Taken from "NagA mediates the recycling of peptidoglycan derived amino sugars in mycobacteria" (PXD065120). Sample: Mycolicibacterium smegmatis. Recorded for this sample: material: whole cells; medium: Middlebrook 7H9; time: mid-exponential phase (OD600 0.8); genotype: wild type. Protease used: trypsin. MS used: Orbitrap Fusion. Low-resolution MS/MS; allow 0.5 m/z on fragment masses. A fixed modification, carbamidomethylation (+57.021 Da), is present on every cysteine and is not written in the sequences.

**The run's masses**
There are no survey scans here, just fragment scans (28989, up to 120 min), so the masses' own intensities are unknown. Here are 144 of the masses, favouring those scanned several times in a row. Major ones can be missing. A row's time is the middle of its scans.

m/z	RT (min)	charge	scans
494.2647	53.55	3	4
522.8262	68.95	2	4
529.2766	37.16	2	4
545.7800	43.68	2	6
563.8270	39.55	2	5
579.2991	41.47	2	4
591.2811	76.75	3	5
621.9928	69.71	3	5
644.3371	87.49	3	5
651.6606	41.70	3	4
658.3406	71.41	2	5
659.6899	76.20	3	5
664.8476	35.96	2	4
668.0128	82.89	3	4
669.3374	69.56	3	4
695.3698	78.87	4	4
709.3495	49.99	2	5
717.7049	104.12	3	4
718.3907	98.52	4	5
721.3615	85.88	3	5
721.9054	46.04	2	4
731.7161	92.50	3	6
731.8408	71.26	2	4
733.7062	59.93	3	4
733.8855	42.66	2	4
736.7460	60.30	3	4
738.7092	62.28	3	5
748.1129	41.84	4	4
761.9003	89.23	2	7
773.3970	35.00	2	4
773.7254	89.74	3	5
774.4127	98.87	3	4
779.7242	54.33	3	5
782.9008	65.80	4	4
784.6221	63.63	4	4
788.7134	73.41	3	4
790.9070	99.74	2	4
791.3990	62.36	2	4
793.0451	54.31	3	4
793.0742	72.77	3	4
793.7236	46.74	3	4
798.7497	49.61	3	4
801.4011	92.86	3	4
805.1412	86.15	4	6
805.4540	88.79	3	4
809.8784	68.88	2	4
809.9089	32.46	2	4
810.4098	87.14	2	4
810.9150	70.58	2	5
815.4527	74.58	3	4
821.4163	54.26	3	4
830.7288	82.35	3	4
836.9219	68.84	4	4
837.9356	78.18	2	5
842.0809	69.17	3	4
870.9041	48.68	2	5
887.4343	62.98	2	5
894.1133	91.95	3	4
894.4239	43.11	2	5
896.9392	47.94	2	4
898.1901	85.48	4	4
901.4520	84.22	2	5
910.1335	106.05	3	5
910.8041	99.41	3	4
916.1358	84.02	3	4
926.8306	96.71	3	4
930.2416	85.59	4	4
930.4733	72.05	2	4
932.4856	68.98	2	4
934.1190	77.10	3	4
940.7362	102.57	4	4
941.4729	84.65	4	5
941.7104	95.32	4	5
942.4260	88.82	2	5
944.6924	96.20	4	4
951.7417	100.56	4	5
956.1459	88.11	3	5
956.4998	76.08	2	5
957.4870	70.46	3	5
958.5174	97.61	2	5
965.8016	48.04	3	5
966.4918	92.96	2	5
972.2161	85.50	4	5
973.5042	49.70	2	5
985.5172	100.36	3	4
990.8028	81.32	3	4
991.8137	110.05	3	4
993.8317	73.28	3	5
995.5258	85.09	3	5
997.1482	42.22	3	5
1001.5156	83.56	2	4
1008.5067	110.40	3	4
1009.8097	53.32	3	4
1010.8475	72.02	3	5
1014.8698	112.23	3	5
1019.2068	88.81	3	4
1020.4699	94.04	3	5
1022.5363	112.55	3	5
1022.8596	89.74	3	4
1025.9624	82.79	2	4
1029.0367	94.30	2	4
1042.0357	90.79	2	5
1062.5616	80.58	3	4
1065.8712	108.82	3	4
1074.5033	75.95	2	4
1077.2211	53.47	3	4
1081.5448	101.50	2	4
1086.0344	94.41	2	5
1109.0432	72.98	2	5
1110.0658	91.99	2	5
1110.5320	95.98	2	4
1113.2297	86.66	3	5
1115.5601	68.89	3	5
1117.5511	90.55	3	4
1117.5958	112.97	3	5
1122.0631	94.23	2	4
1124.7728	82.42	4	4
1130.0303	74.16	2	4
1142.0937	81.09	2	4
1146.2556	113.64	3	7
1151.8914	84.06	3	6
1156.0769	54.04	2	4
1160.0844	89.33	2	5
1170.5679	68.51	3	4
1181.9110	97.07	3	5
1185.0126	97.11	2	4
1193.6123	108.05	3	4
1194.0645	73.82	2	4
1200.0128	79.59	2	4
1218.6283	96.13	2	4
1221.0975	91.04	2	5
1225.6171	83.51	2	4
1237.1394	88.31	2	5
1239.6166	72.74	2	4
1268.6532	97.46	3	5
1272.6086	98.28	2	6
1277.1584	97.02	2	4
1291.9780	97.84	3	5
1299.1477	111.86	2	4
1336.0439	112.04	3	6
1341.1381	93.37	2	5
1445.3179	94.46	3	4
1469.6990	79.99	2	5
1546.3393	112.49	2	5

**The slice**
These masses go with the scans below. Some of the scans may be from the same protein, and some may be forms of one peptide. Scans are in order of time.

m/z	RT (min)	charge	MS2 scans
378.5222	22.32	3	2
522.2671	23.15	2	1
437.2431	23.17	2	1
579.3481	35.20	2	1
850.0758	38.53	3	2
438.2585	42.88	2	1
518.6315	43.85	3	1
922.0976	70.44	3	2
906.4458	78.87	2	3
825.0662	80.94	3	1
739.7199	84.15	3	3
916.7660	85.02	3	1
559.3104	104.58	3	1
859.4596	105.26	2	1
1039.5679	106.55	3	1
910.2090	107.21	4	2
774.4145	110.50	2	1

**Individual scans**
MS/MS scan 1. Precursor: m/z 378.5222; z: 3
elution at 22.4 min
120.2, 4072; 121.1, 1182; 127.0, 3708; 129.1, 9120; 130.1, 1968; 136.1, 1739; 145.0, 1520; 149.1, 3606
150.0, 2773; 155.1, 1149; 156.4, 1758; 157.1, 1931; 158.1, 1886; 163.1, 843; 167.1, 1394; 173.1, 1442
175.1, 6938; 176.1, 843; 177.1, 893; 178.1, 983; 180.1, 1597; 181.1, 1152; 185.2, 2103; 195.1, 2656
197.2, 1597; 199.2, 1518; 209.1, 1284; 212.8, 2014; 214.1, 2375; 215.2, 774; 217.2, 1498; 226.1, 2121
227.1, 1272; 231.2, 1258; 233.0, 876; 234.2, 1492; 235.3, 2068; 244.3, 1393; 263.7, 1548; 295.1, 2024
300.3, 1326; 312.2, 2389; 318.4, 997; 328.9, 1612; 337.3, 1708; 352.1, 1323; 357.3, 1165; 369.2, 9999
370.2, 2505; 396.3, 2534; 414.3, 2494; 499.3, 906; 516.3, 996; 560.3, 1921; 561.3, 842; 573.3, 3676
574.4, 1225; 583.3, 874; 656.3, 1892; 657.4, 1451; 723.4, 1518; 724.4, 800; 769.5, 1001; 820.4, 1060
Ions assigned: 369.2 y3, 175.1 y1, 120.2 imm F, 573.3 y5, 396.3 b4-H2O, 370.2 y3 13C, 414.3 b4, 312.2 y2, 173.1 b2, 574.4 y5 13C, 155.1 b2-H2O, 516.3 y4, 499.3 y4-NH3
Best match: GDKLM(ox)GFGHR [99%]
Protein: citrate synthase (unknown stereospecificity) (MSMEG_5676, A0R421)

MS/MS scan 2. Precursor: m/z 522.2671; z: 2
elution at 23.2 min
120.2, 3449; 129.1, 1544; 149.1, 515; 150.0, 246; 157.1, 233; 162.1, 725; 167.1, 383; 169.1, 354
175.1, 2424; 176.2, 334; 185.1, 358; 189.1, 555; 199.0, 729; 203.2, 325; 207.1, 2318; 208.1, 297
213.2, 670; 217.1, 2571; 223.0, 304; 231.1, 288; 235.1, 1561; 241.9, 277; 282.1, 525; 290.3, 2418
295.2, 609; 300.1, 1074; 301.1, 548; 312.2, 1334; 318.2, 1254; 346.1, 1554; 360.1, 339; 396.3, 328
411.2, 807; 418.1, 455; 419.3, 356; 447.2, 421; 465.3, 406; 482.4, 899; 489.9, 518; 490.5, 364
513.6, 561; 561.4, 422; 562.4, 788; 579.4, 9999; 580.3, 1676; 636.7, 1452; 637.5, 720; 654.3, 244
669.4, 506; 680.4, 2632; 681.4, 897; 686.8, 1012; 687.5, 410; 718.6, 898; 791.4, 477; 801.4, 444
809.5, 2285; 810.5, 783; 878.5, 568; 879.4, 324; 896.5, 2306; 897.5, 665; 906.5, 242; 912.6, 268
Ions assigned: 579.4 y5, 680.4 y6, 217.1 b2-H2O, 175.1 y1, 290.3 y5^2, 207.1 a2, 896.5 y8, 809.5 y7, 580.3 y5 13C, 235.1 b2, 346.1 b3-H2O, 312.2 y2, 482.4 y4, 681.4 y6 13C, 411.2 y3, 810.5 y7 13C, 897.5 y8 13C, 295.2 y2-NH3, 878.5 y8-H2O, 791.4 y7-H2O, 561.4 y5-H2O, 447.2 b4-H2O
Best match: FSETPAVHR [99%]
Protein: Base excision DNA repair protein, HhH-GPD family protein (MSMEG_5156, A0R2L4)

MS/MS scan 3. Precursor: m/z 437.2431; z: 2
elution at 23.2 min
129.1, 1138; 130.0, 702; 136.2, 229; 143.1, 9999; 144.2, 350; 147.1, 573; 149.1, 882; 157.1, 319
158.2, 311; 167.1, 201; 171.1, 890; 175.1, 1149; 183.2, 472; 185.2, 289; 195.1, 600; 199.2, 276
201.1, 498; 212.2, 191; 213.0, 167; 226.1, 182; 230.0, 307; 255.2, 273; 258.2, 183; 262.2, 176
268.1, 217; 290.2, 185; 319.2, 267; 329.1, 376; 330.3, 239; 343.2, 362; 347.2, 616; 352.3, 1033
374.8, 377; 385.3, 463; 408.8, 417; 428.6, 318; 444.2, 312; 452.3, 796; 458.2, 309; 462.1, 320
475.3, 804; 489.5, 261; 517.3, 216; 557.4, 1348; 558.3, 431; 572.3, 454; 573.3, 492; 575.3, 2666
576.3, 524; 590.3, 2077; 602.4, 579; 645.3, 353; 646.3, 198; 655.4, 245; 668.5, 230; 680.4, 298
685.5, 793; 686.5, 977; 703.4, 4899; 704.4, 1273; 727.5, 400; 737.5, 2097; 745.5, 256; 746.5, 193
Ions assigned: 143.1 a2, 703.4 y6, 590.3 y5, 704.4 y6 13C, 129.1 y1-H2O, 352.3 y6^2, 171.1 b2, 475.3 y4, 147.1 y1, 573.3 y5-NH3, 572.3 y5-H2O, 727.5 b7, 458.2 y4-NH3, 319.2 y3, 262.2 y2
Best match: GILDRGDK [99%]
Protein: citrate synthase (unknown stereospecificity) (MSMEG_5676, A0R421)

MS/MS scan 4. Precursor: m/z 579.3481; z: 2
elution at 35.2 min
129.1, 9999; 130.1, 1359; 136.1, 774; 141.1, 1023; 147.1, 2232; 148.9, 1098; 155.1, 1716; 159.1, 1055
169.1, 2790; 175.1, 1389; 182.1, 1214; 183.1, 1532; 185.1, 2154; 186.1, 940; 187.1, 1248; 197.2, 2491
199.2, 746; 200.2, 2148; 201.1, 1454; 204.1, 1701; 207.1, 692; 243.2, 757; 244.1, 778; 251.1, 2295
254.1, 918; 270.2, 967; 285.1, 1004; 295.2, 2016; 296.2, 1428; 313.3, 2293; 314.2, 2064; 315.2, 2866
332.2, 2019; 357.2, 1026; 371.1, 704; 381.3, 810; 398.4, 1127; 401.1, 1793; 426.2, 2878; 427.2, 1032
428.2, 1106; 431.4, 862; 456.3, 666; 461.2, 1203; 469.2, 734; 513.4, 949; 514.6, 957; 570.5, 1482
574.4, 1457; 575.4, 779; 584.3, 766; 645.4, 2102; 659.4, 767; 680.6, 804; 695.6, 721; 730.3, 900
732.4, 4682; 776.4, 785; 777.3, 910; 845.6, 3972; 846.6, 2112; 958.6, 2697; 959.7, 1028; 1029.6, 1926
Ions assigned: 129.1 y1-H2O, 732.4 y7, 845.6 y8, 426.2 b4, 315.2 y3-NH3, 958.6 y9, 313.3 b3, 147.1 y1, 200.2 b2, 846.6 y8 13C, 645.4 y6, 332.2 y3, 295.2 b3-H2O, 1029.6 y10, 204.1 y2, 183.1 b2-NH3, 570.5 prec-H2O^2, 574.4 y5, 187.1 y2-NH3, 461.2 y4, 398.4 a4, 427.2 b4 13C, 959.7 y9 13C, 513.4 b5, 584.3 b6
Best match: KAILSALEQGK [99%]
Protein: Homoserine dehydrogenase (MSMEG_4957, A0R221)

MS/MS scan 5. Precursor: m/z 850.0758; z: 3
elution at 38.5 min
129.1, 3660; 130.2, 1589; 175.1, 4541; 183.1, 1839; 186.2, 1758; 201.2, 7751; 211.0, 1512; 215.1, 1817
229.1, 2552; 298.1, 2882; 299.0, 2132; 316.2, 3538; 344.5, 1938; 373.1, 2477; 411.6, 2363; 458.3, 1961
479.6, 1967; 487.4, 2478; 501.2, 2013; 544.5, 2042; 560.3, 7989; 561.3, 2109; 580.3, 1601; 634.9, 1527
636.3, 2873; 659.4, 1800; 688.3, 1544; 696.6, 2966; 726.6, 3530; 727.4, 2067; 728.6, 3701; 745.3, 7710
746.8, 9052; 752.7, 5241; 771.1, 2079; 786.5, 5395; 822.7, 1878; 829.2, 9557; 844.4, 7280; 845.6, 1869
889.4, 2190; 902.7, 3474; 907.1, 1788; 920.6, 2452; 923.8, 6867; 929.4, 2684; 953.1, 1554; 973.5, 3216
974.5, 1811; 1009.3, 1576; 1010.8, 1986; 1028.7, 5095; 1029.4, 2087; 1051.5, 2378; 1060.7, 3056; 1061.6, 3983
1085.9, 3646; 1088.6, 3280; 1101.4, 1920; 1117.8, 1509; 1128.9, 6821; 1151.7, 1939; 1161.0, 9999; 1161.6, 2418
Ions assigned: 1161.0 y21^2, 560.3 y5, 201.2 a2, 745.3 y7, 844.4 y8, 175.1 y1, 316.2 b3, 902.7 b16^2 or y16^2, 1088.6 y10, 973.5 y9, 1060.7 y19^2, 696.6 y13^2, 298.1 b3-H2O, 229.1 b2, 487.4 y9^2, 1051.5 y19-H2O^2, 561.3 y5 13C, 845.6 y8 13C, 974.5 y9 13C, 688.3 y6
Best match: EVSISEVRQEGM(ox)VDEVGKPCGAR [99%]
Protein: Homoserine dehydrogenase (MSMEG_4957, A0R221)

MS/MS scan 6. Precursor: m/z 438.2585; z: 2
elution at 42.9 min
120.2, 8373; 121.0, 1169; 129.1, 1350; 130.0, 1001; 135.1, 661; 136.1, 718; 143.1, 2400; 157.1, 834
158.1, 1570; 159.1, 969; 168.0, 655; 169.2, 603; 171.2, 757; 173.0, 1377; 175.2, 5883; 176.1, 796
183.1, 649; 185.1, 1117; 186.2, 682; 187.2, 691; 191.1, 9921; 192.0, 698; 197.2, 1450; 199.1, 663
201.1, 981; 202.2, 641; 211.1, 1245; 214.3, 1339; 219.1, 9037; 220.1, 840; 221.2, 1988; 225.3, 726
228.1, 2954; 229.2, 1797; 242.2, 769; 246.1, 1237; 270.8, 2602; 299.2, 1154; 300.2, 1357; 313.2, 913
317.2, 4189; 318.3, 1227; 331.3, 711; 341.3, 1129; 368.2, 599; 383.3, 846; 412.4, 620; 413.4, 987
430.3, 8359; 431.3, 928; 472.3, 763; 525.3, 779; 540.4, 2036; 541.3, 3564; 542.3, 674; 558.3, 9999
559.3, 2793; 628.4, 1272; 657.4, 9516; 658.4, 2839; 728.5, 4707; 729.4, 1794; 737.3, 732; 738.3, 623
Ions assigned: 558.3 y5, 191.1 a2, 657.4 y6, 219.1 b2, 430.3 y4, 175.2 y1, 728.5 y7, 317.2 y3, 541.3 b5-H2O or y5-NH3, 228.1 y2-H2O, 658.4 y6 13C, 729.4 y7 13C, 158.1 y1-NH3, 300.2 b3-H2O or y3-NH3, 246.1 y2, 318.3 b3, 299.2 y3-H2O, 201.1 b2-H2O, 431.3 y4 13C, 157.1 y1-H2O, 412.4 y4-H2O
Best match: FAVQLAAR [99%]
Protein: Putative oxydoreductase (MSMEG4539, A4ZHT4)

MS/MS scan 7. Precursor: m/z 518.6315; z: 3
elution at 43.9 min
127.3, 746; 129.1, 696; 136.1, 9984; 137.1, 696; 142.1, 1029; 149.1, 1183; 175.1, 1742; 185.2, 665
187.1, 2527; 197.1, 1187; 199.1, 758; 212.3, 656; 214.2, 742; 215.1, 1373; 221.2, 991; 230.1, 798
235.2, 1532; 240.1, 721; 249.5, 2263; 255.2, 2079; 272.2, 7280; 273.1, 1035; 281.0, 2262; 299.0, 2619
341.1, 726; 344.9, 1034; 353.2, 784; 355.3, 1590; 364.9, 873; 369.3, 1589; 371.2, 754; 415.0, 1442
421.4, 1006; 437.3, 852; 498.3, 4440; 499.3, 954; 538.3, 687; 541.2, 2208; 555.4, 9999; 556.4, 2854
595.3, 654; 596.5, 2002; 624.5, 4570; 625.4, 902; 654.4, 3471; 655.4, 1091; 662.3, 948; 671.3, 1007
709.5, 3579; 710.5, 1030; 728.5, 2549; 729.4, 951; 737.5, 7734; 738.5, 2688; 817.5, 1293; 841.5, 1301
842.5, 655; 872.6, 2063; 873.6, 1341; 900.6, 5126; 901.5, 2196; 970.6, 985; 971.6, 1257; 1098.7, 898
Ions assigned: 555.4 y5, 136.1 imm Y, 737.5 b7, 272.2 y2, 900.6 b8, 624.5 b6, 498.3 y4, 654.4 y6, 556.4 y5 13C, 738.5 b7 13C, 901.5 b8 13C, 255.2 y2-NH3, 596.5 a6, 175.1 y1, 369.3 b3 or b7^2, 817.5 y7, 655.4 y6 13C, 671.3 y12^2, 499.3 y4 13C, 625.4 b6 13C, 538.3 y5-NH3
Best match: LVRPSAIYVGPEPR [99%]
Protein: citrate synthase (unknown stereospecificity) (MSMEG_5676, A0R421)

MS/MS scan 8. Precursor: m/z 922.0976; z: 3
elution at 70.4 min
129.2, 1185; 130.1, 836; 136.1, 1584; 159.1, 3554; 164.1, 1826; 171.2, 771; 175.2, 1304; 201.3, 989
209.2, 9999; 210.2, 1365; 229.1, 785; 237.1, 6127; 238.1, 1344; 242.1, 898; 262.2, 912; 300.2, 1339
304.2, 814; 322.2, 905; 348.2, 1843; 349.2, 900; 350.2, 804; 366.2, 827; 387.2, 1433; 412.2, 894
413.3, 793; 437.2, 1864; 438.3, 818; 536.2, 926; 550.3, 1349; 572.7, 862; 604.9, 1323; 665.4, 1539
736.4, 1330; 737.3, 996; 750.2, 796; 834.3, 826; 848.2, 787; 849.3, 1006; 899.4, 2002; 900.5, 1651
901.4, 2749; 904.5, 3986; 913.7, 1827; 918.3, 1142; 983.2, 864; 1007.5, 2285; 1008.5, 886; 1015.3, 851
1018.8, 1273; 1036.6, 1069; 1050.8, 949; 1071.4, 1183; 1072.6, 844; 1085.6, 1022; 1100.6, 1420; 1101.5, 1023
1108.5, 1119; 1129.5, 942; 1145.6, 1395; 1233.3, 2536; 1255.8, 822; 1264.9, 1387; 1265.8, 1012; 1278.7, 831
Ions assigned: 209.2 a2, 237.1 b2, 159.1 imm W, 899.4 b8, 437.2 b4, 348.2 b3-H2O, 136.1 imm Y, 1264.9 y23^2, 550.3 b5, 736.4 b7, 604.9 y11^2, 175.2 y1, 1071.4 y10, 1085.6 b20^2 or b9, 1050.8 y19^2, 1015.3 y18^2, 1072.6 y10 13C, 366.2 b3, 229.1 y2-NH3
Best match: HVEAIDAYWVTAAEHGM(ox)NASTFTAR [90%]
Protein: citrate synthase (unknown stereospecificity) (MSMEG_5676, A0R421)

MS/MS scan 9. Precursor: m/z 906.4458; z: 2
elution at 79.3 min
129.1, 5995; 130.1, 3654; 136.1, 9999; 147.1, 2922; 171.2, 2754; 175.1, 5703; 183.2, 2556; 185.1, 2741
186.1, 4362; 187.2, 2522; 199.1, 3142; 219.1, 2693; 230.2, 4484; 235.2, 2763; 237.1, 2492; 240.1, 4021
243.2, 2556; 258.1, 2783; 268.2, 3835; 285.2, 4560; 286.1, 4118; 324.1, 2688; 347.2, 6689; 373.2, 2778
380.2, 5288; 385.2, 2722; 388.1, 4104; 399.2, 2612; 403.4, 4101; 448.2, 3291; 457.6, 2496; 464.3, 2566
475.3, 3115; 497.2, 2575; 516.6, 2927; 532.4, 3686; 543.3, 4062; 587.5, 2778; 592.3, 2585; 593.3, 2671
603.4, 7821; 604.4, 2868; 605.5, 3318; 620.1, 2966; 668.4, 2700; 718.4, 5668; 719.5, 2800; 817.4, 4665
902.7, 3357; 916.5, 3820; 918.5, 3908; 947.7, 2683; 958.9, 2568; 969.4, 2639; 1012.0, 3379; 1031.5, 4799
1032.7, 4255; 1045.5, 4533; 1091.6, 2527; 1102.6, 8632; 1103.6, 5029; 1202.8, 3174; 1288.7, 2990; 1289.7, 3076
Ions assigned: 136.1 imm Y, 1102.6 y11, 603.4 y6, 129.1 b2, 718.4 y7, 1103.6 y11 13C, 1031.5 y10, 817.4 y8, 230.2 b3, 916.5 y9, 532.4 y5, 475.3 y4, 1288.7 y13, 516.6 y10^2, 147.1 y1, 604.4 y6 13C, 719.5 y7 13C, 258.1 y2-NH3, 593.3 b6-H2O, 592.3 y12-H2O^2
Best match: AGTYMSVADVVDAGSLQK [99%]
Protein: Base excision DNA repair protein, HhH-GPD family protein (MSMEG_5156, A0R2L4)

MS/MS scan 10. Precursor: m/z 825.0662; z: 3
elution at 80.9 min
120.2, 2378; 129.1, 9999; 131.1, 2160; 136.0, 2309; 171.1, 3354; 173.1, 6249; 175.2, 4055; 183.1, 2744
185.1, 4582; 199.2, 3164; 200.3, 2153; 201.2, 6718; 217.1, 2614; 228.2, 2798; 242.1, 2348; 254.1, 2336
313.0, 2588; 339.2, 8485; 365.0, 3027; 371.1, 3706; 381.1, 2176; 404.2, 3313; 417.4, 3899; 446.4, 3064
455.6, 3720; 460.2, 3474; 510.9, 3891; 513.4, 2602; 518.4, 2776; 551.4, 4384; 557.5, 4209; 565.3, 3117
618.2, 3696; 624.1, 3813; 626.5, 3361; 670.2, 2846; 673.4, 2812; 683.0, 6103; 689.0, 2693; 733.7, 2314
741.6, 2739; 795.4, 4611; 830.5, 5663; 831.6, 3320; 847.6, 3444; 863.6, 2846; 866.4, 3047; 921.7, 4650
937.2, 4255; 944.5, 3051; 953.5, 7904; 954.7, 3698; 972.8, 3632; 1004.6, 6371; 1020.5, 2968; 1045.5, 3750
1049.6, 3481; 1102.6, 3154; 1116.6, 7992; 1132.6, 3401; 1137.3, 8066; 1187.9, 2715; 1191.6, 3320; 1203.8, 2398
Ions assigned: 1137.3 y21^2, 953.5 y9, 201.2 b2, 173.1 a2, 795.4 y7, 551.4 y5, 937.2 y17^2, 175.2 y1, 1049.6 b9, 404.2 y4, 866.4 y8, 228.2 y2-H2O, 183.1 b2-H2O, 1187.9 y22^2, 120.2 imm F
Best match: VTADDVYREGITTVSAEDFASAR [90%]
Protein: Homoserine dehydrogenase (MSMEG_4957, A0R221)

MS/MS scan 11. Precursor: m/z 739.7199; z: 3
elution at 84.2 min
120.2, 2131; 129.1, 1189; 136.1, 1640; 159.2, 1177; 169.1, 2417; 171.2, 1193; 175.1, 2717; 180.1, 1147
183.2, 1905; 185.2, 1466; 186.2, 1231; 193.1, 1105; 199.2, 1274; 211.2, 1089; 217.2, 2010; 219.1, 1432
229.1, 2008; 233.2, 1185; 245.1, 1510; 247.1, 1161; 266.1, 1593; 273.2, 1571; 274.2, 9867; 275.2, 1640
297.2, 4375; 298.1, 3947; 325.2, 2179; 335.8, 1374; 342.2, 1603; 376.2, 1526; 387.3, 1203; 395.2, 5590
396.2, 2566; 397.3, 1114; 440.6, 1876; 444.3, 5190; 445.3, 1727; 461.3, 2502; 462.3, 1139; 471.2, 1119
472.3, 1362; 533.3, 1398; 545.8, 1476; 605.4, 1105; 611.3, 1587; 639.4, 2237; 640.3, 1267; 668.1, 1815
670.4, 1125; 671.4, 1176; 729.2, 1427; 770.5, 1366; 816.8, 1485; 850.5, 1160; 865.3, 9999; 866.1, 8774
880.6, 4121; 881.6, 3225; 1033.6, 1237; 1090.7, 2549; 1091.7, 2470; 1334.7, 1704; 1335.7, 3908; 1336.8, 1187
Ions assigned: 865.3 y16^2, 274.2 y2, 880.6 y8, 175.1 y1, 1090.7 y10, 461.3 a5, 668.1 y12^2, 1334.7 y12, 376.2 b4, 816.8 y15^2, 545.8 y10^2, 533.3 y5, 335.8 y6^2, 472.3 b5-NH3, 670.4 y6, 471.2 b5-H2O
Best match: FGNGLPPAEPFPLPIHSGDVR [99%]
Protein: citrate synthase (unknown stereospecificity) (MSMEG_5676, A0R421)

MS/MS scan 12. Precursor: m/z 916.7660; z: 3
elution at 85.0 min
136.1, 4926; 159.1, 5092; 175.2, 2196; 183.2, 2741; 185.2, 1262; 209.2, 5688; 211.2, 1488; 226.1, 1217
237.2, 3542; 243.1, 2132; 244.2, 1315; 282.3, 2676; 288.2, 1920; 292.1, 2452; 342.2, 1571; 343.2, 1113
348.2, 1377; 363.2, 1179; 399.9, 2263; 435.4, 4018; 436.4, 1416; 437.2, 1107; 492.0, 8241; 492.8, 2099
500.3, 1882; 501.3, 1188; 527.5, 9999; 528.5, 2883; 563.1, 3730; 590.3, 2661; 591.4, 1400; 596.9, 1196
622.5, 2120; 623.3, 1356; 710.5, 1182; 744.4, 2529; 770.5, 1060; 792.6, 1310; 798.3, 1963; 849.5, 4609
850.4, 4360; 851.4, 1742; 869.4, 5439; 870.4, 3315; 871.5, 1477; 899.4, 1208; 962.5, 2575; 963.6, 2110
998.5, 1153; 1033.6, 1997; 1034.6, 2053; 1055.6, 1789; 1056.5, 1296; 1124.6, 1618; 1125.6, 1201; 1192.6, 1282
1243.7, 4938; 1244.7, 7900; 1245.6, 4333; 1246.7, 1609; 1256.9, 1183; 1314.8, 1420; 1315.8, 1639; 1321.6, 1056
Against scan 8, this peptide measures about 15.99 Da lighter. Shared peaks include that scan's b2, b8 and y1. Shifted by that mass, divided by the ion's charge: that scan's y10 to 1055.6, y11^2 to 596.9, y23^2 to 1256.9.
Ions assigned: 209.2 a2, 159.1 imm W, 136.1 imm Y, 237.2 b2, 175.2 y1, 1055.6 y10, 348.2 b3-H2O, 1056.5 y10 13C, 1192.6 y11, 899.4 b8, 596.9 y11^2, 1256.9 y23^2, 998.5 y9 or b18^2, 1321.6 y12
Best match: HVEAIDAYWVTAAEHGMNASTFTAR [90%]
Protein: citrate synthase (unknown stereospecificity) (MSMEG_5676, A0R421)

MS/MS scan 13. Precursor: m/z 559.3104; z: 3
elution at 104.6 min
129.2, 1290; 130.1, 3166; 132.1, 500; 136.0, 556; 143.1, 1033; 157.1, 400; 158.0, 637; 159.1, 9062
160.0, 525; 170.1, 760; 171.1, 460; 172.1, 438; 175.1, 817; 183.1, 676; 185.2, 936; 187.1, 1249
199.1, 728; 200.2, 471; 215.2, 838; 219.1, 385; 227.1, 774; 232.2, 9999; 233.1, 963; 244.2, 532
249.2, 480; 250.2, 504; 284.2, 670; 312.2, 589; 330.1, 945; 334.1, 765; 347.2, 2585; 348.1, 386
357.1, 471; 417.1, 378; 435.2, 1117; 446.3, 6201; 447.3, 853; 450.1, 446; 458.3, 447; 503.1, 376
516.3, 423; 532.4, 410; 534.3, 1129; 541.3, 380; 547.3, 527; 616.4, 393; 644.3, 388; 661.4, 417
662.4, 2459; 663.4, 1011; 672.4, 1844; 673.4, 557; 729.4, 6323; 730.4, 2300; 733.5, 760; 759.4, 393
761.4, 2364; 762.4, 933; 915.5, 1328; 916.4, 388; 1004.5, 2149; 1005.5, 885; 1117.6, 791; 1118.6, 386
Ions assigned: 232.2 y2, 159.1 imm W, 729.4 y7, 446.3 y4, 347.2 y3, 662.4 b6, 761.4 b7, 730.4 y7 13C, 1004.5 b9, 672.4 y6, 915.5 y8, 663.4 b6 13C, 330.1 y3-NH3, 762.4 b7 13C, 1005.5 b9 13C, 447.3 y4 13C, 175.1 y1, 1117.6 b10, 158.0 y1-NH3, 312.2 b3-NH3, 673.4 y6 13C, 547.3 b5, 157.1 y1-H2O, 644.3 b6-H2O, 916.4 y8 13C, 1118.6 b10 13C, 541.3 y5-H2O
Best match: KVTFADVWGLLVDGR [99%]
Protein: citrate synthase (unknown stereospecificity) (MSMEG_5676, A0R421)

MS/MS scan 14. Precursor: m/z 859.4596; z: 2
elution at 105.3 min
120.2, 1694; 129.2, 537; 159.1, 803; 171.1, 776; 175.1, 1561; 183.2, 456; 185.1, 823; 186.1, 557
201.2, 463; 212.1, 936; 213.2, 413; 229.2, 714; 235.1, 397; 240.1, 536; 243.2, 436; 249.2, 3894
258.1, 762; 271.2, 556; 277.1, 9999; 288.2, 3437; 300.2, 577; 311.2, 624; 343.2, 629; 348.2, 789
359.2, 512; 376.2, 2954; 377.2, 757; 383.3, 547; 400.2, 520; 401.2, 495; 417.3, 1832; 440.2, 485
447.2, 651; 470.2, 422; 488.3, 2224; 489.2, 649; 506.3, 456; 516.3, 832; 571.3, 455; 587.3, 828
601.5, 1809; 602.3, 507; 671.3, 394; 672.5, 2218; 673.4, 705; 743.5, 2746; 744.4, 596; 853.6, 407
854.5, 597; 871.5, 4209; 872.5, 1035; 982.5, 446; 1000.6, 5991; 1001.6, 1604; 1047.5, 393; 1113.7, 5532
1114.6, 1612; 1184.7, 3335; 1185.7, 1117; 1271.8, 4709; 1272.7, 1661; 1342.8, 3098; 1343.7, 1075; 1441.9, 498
Ions assigned: 277.1 b2, 1000.6 y9, 1113.7 y10, 1271.8 y12, 871.5 y8, 249.2 a2, 288.2 y2, 1184.7 y11, 1342.8 y13, 376.2 b3, 743.5 y7, 488.3 y4, 672.5 y6, 417.3 y3, 601.5 y5, 1272.7 y12 13C, 1114.6 y10 13C, 1001.6 y9 13C, 175.1 y1, 1185.7 y11 13C, 1343.7 y13 13C, 872.5 y8 13C, 516.3 b5-H2O, 587.3 b6-H2O, 348.2 a3, 377.2 b3 13C, 673.4 y6 13C, 447.2 b4, 489.2 y4 13C, 854.5 y8-NH3, 744.4 y7 13C, 271.2 y2-NH3, 400.2 y3-NH3, 359.2 b3-NH3, 602.3 y5 13C, 1441.9 y14, 506.3 a5, 982.5 y9-H2O, 853.6 y8-H2O
Best match: FEVASALEQAALAELR [99%]
Protein: citrate synthase (unknown stereospecificity) (MSMEG_5676, A0R421)

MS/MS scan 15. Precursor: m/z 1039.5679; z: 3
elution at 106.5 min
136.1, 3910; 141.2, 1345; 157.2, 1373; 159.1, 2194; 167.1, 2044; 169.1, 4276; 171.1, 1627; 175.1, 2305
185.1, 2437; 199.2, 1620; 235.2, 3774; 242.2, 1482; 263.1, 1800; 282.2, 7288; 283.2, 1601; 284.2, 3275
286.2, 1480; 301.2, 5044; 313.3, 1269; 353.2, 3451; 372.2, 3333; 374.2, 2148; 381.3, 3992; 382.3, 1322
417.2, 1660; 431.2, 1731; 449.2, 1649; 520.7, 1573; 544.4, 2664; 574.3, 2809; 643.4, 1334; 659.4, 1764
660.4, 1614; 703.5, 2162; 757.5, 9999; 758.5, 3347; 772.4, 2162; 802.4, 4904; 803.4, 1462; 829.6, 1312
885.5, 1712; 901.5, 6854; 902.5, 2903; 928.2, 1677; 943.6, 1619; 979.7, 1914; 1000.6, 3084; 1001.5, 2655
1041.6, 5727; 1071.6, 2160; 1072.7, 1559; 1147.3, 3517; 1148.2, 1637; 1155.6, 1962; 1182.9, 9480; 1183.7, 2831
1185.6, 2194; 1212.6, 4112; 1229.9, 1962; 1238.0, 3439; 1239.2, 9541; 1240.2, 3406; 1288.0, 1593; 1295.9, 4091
Ions assigned: 901.5 y9, 802.4 y8, 136.1 imm Y, 235.2 a2, 1238.0 y25^2, 1000.6 y10, 902.5 y9 13C, 574.3 y6, 544.4 b5, 175.1 y1, 1185.6 y12, 703.5 y7, 772.4 b15^2, 1071.6 y11, 374.2 y4, 263.1 b2, 431.2 b4, 1072.7 y11 13C, 286.2 y3-NH3, 803.4 y8 13C, 157.2 y1-H2O, 643.4 b6
Best match: VYPALVPLTHPLAAVNGAFNAVVVEAEAAGR [90%]
Protein: Homoserine dehydrogenase (MSMEG_4957, A0R221)

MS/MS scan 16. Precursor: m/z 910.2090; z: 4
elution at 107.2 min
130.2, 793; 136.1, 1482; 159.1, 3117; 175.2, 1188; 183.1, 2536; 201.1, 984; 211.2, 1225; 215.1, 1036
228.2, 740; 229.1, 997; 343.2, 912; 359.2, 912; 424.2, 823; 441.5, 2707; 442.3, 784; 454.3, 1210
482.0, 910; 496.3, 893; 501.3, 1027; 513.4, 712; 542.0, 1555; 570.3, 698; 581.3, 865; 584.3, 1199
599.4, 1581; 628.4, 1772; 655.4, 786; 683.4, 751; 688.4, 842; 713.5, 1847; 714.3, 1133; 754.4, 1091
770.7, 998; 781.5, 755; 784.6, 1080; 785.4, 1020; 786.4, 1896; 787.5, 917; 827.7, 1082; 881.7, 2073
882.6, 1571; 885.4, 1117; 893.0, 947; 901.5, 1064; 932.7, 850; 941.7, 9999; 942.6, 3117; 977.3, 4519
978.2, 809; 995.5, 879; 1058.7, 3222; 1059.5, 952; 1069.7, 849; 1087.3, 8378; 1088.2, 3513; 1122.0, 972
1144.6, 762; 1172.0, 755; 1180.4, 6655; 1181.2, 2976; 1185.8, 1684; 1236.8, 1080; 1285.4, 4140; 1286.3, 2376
Ions assigned: 941.7 y16^2, 1087.3 y19^2, 1180.4 y20^2 or y32^3, 977.3 y17^2, 1285.4 y22^2, 1058.7 y18^2, 159.1 imm W, 713.5 y12^2, 599.4 y10^2, 542.0 y9^2, 136.1 imm Y, 175.2 y1, 885.4 b9, 754.4 b8, 827.7 y14^2, 1236.8 y21^2, 215.1 b2, 229.1 y2-NH3, 893.0 y15^2, 359.2 y3, 496.3 y4, 1069.7 b11, 424.2 b4-H2O, 655.4 a7, 781.5 y6, 683.4 b7, 228.2 y2-H2O, 513.4 b5, 570.3 b6
Best match: VDVQAGLAMLAPIWGYAPMLDIDDETAREHLAR [99%]
Protein: citrate synthase (unknown stereospecificity) (MSMEG_5676, A0R421)

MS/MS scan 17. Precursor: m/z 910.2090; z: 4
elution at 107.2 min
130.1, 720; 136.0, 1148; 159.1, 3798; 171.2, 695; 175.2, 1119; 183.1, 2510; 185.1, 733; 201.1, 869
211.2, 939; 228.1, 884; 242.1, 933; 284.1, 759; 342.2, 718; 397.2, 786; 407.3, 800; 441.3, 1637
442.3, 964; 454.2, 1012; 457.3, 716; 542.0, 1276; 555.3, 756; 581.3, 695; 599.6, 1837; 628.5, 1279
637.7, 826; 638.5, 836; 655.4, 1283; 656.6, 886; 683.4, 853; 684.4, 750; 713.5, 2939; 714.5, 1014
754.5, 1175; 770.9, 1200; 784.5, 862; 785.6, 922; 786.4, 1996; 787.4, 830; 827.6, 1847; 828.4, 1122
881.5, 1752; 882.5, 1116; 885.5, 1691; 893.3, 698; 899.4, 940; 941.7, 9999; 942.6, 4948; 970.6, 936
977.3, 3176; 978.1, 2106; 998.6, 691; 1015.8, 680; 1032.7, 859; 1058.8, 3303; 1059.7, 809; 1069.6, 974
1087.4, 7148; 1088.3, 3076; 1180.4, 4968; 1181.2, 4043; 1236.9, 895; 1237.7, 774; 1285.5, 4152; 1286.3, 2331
Same precursor as scan 16 and at about the same time. The peaks in common include scan 16's y14^2, y15^2, y16^2, y17^2, y18^2, y19^2, y21^2 and y22^2.
Ions assigned: 941.7 y16^2, 1087.4 y19^2, 1180.4 y20^2 or y32^3, 1285.5 y22^2, 159.1 imm W, 1058.8 y18^2, 977.3 y17^2, 713.5 y12^2, 827.6 y14^2, 599.6 y10^2, 885.5 b9, 655.4 a7, 542.0 y9^2, 770.9 y13^2, 754.5 b8, 136.0 imm Y, 175.2 y1, 1069.6 b11, 970.6 a10, 1236.9 y21^2, 228.1 y2-H2O, 683.4 b7, 893.3 y15^2, 998.6 b10
Best match: VDVQAGLAMLAPIWGYAPMLDIDDETAREHLAR [99%]
Protein: citrate synthase (unknown stereospecificity) (MSMEG_5676, A0R421)

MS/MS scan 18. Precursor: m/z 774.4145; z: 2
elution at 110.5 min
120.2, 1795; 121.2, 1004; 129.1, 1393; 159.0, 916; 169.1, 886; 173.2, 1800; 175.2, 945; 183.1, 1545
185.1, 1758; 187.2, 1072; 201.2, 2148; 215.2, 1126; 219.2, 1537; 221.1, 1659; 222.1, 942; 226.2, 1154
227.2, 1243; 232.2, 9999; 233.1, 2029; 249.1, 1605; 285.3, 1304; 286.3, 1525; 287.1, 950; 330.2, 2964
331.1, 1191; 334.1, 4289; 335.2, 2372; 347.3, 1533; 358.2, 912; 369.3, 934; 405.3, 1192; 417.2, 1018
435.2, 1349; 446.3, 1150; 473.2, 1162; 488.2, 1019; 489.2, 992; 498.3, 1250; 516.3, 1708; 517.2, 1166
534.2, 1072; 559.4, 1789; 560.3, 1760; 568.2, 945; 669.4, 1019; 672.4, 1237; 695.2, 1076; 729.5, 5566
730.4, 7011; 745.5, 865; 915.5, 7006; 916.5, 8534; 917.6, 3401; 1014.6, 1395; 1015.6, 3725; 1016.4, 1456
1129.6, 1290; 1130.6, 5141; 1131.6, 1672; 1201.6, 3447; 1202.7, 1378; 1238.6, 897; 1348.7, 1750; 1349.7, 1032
Relative to scan 13, this peptide measures about 128.09 Da lighter. Shared peaks include that scan's y1, y2, y3, y4, y6, y7 and y8. Moved by the same mass: that scan's b6 to 534.2 (b5 here).
Ions assigned: 232.2 y2, 915.5 y8, 729.5 y7, 1201.6 b11, 330.2 b3-H2O or y3-NH3, 201.2 b2, 173.2 a2, 120.2 imm F, 559.4 y5, 516.3 b5-H2O, 183.1 b2-H2O, 347.3 y3, 1014.6 y9, 1202.7 b11 13C, 1129.6 y10, 672.4 y6, 446.3 y4, 215.2 y2-NH3, 534.2 b5, 175.2 y1, 159.0 imm W
Best match: VTFADVWGLLVDGR [99%]
Protein: citrate synthase (unknown stereospecificity) (MSMEG_5676, A0R421)

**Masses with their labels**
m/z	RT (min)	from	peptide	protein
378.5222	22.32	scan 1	GDKLM(ox)GFGHR	citrate synthase (unknown stereospecificity) (A0R421)
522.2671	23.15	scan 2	FSETPAVHR	Base excision DNA repair protein, HhH-GPD family protein (A0R2L4)
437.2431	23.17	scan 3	GILDRGDK	citrate synthase (unknown stereospecificity) (A0R421)
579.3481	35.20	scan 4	KAILSALEQGK	Homoserine dehydrogenase (A0R221)
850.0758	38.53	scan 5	EVSISEVRQEGM(ox)VDEVGKPCGAR	Homoserine dehydrogenase (A0R221)
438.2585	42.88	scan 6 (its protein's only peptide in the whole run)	FAVQLAAR	Putative oxydoreductase (A4ZHT4) (rests on one peptide)
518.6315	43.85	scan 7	LVRPSAIYVGPEPR	citrate synthase (unknown stereospecificity) (A0R421)
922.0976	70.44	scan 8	HVEAIDAYWVTAAEHGM(ox)NASTFTAR	citrate synthase (unknown stereospecificity) (A0R421)
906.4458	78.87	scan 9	AGTYMSVADVVDAGSLQK	Base excision DNA repair protein, HhH-GPD family protein (A0R2L4)
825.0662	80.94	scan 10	VTADDVYREGITTVSAEDFASAR	Homoserine dehydrogenase (A0R221)
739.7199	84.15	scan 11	FGNGLPPAEPFPLPIHSGDVR	citrate synthase (unknown stereospecificity) (A0R421)
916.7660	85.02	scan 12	HVEAIDAYWVTAAEHGMNASTFTAR	citrate synthase (unknown stereospecificity) (A0R421)
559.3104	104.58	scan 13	KVTFADVWGLLVDGR	citrate synthase (unknown stereospecificity) (A0R421)
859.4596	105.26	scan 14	FEVASALEQAALAELR	citrate synthase (unknown stereospecificity) (A0R421)
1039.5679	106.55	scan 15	VYPALVPLTHPLAAVNGAFNAVVVEAEAAGR	Homoserine dehydrogenase (A0R221)
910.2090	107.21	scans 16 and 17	VDVQAGLAMLAPIWGYAPMLDIDDETAREHLAR	citrate synthase (unknown stereospecificity) (A0R421)
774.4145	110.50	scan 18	VTFADVWGLLVDGR	citrate synthase (unknown stereospecificity) (A0R421)

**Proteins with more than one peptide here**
- Scans 1, 3, 7, 8, 11, 12, 13, 14, 16, 17 and 18: 9 peptides of citrate synthase (unknown stereospecificity) (MSMEG_5676, A0R421). These scans cover residues 46-114, 162-186, 237-251, 275-290 and 345-358 of its 377 residues.
- Scans 2 and 9: 2 peptides of Base excision DNA repair protein, HhH-GPD family protein (MSMEG_5156, A0R2L4). These scans cover residues 69-77 and 158-175 of its 193 residues.
- Scans 4, 5, 10 and 15: 4 peptides of Homoserine dehydrogenase (MSMEG_4957, A0R221). These scans cover residues 88-98, 218-240, 268-298 and 377-399 of its 439 residues.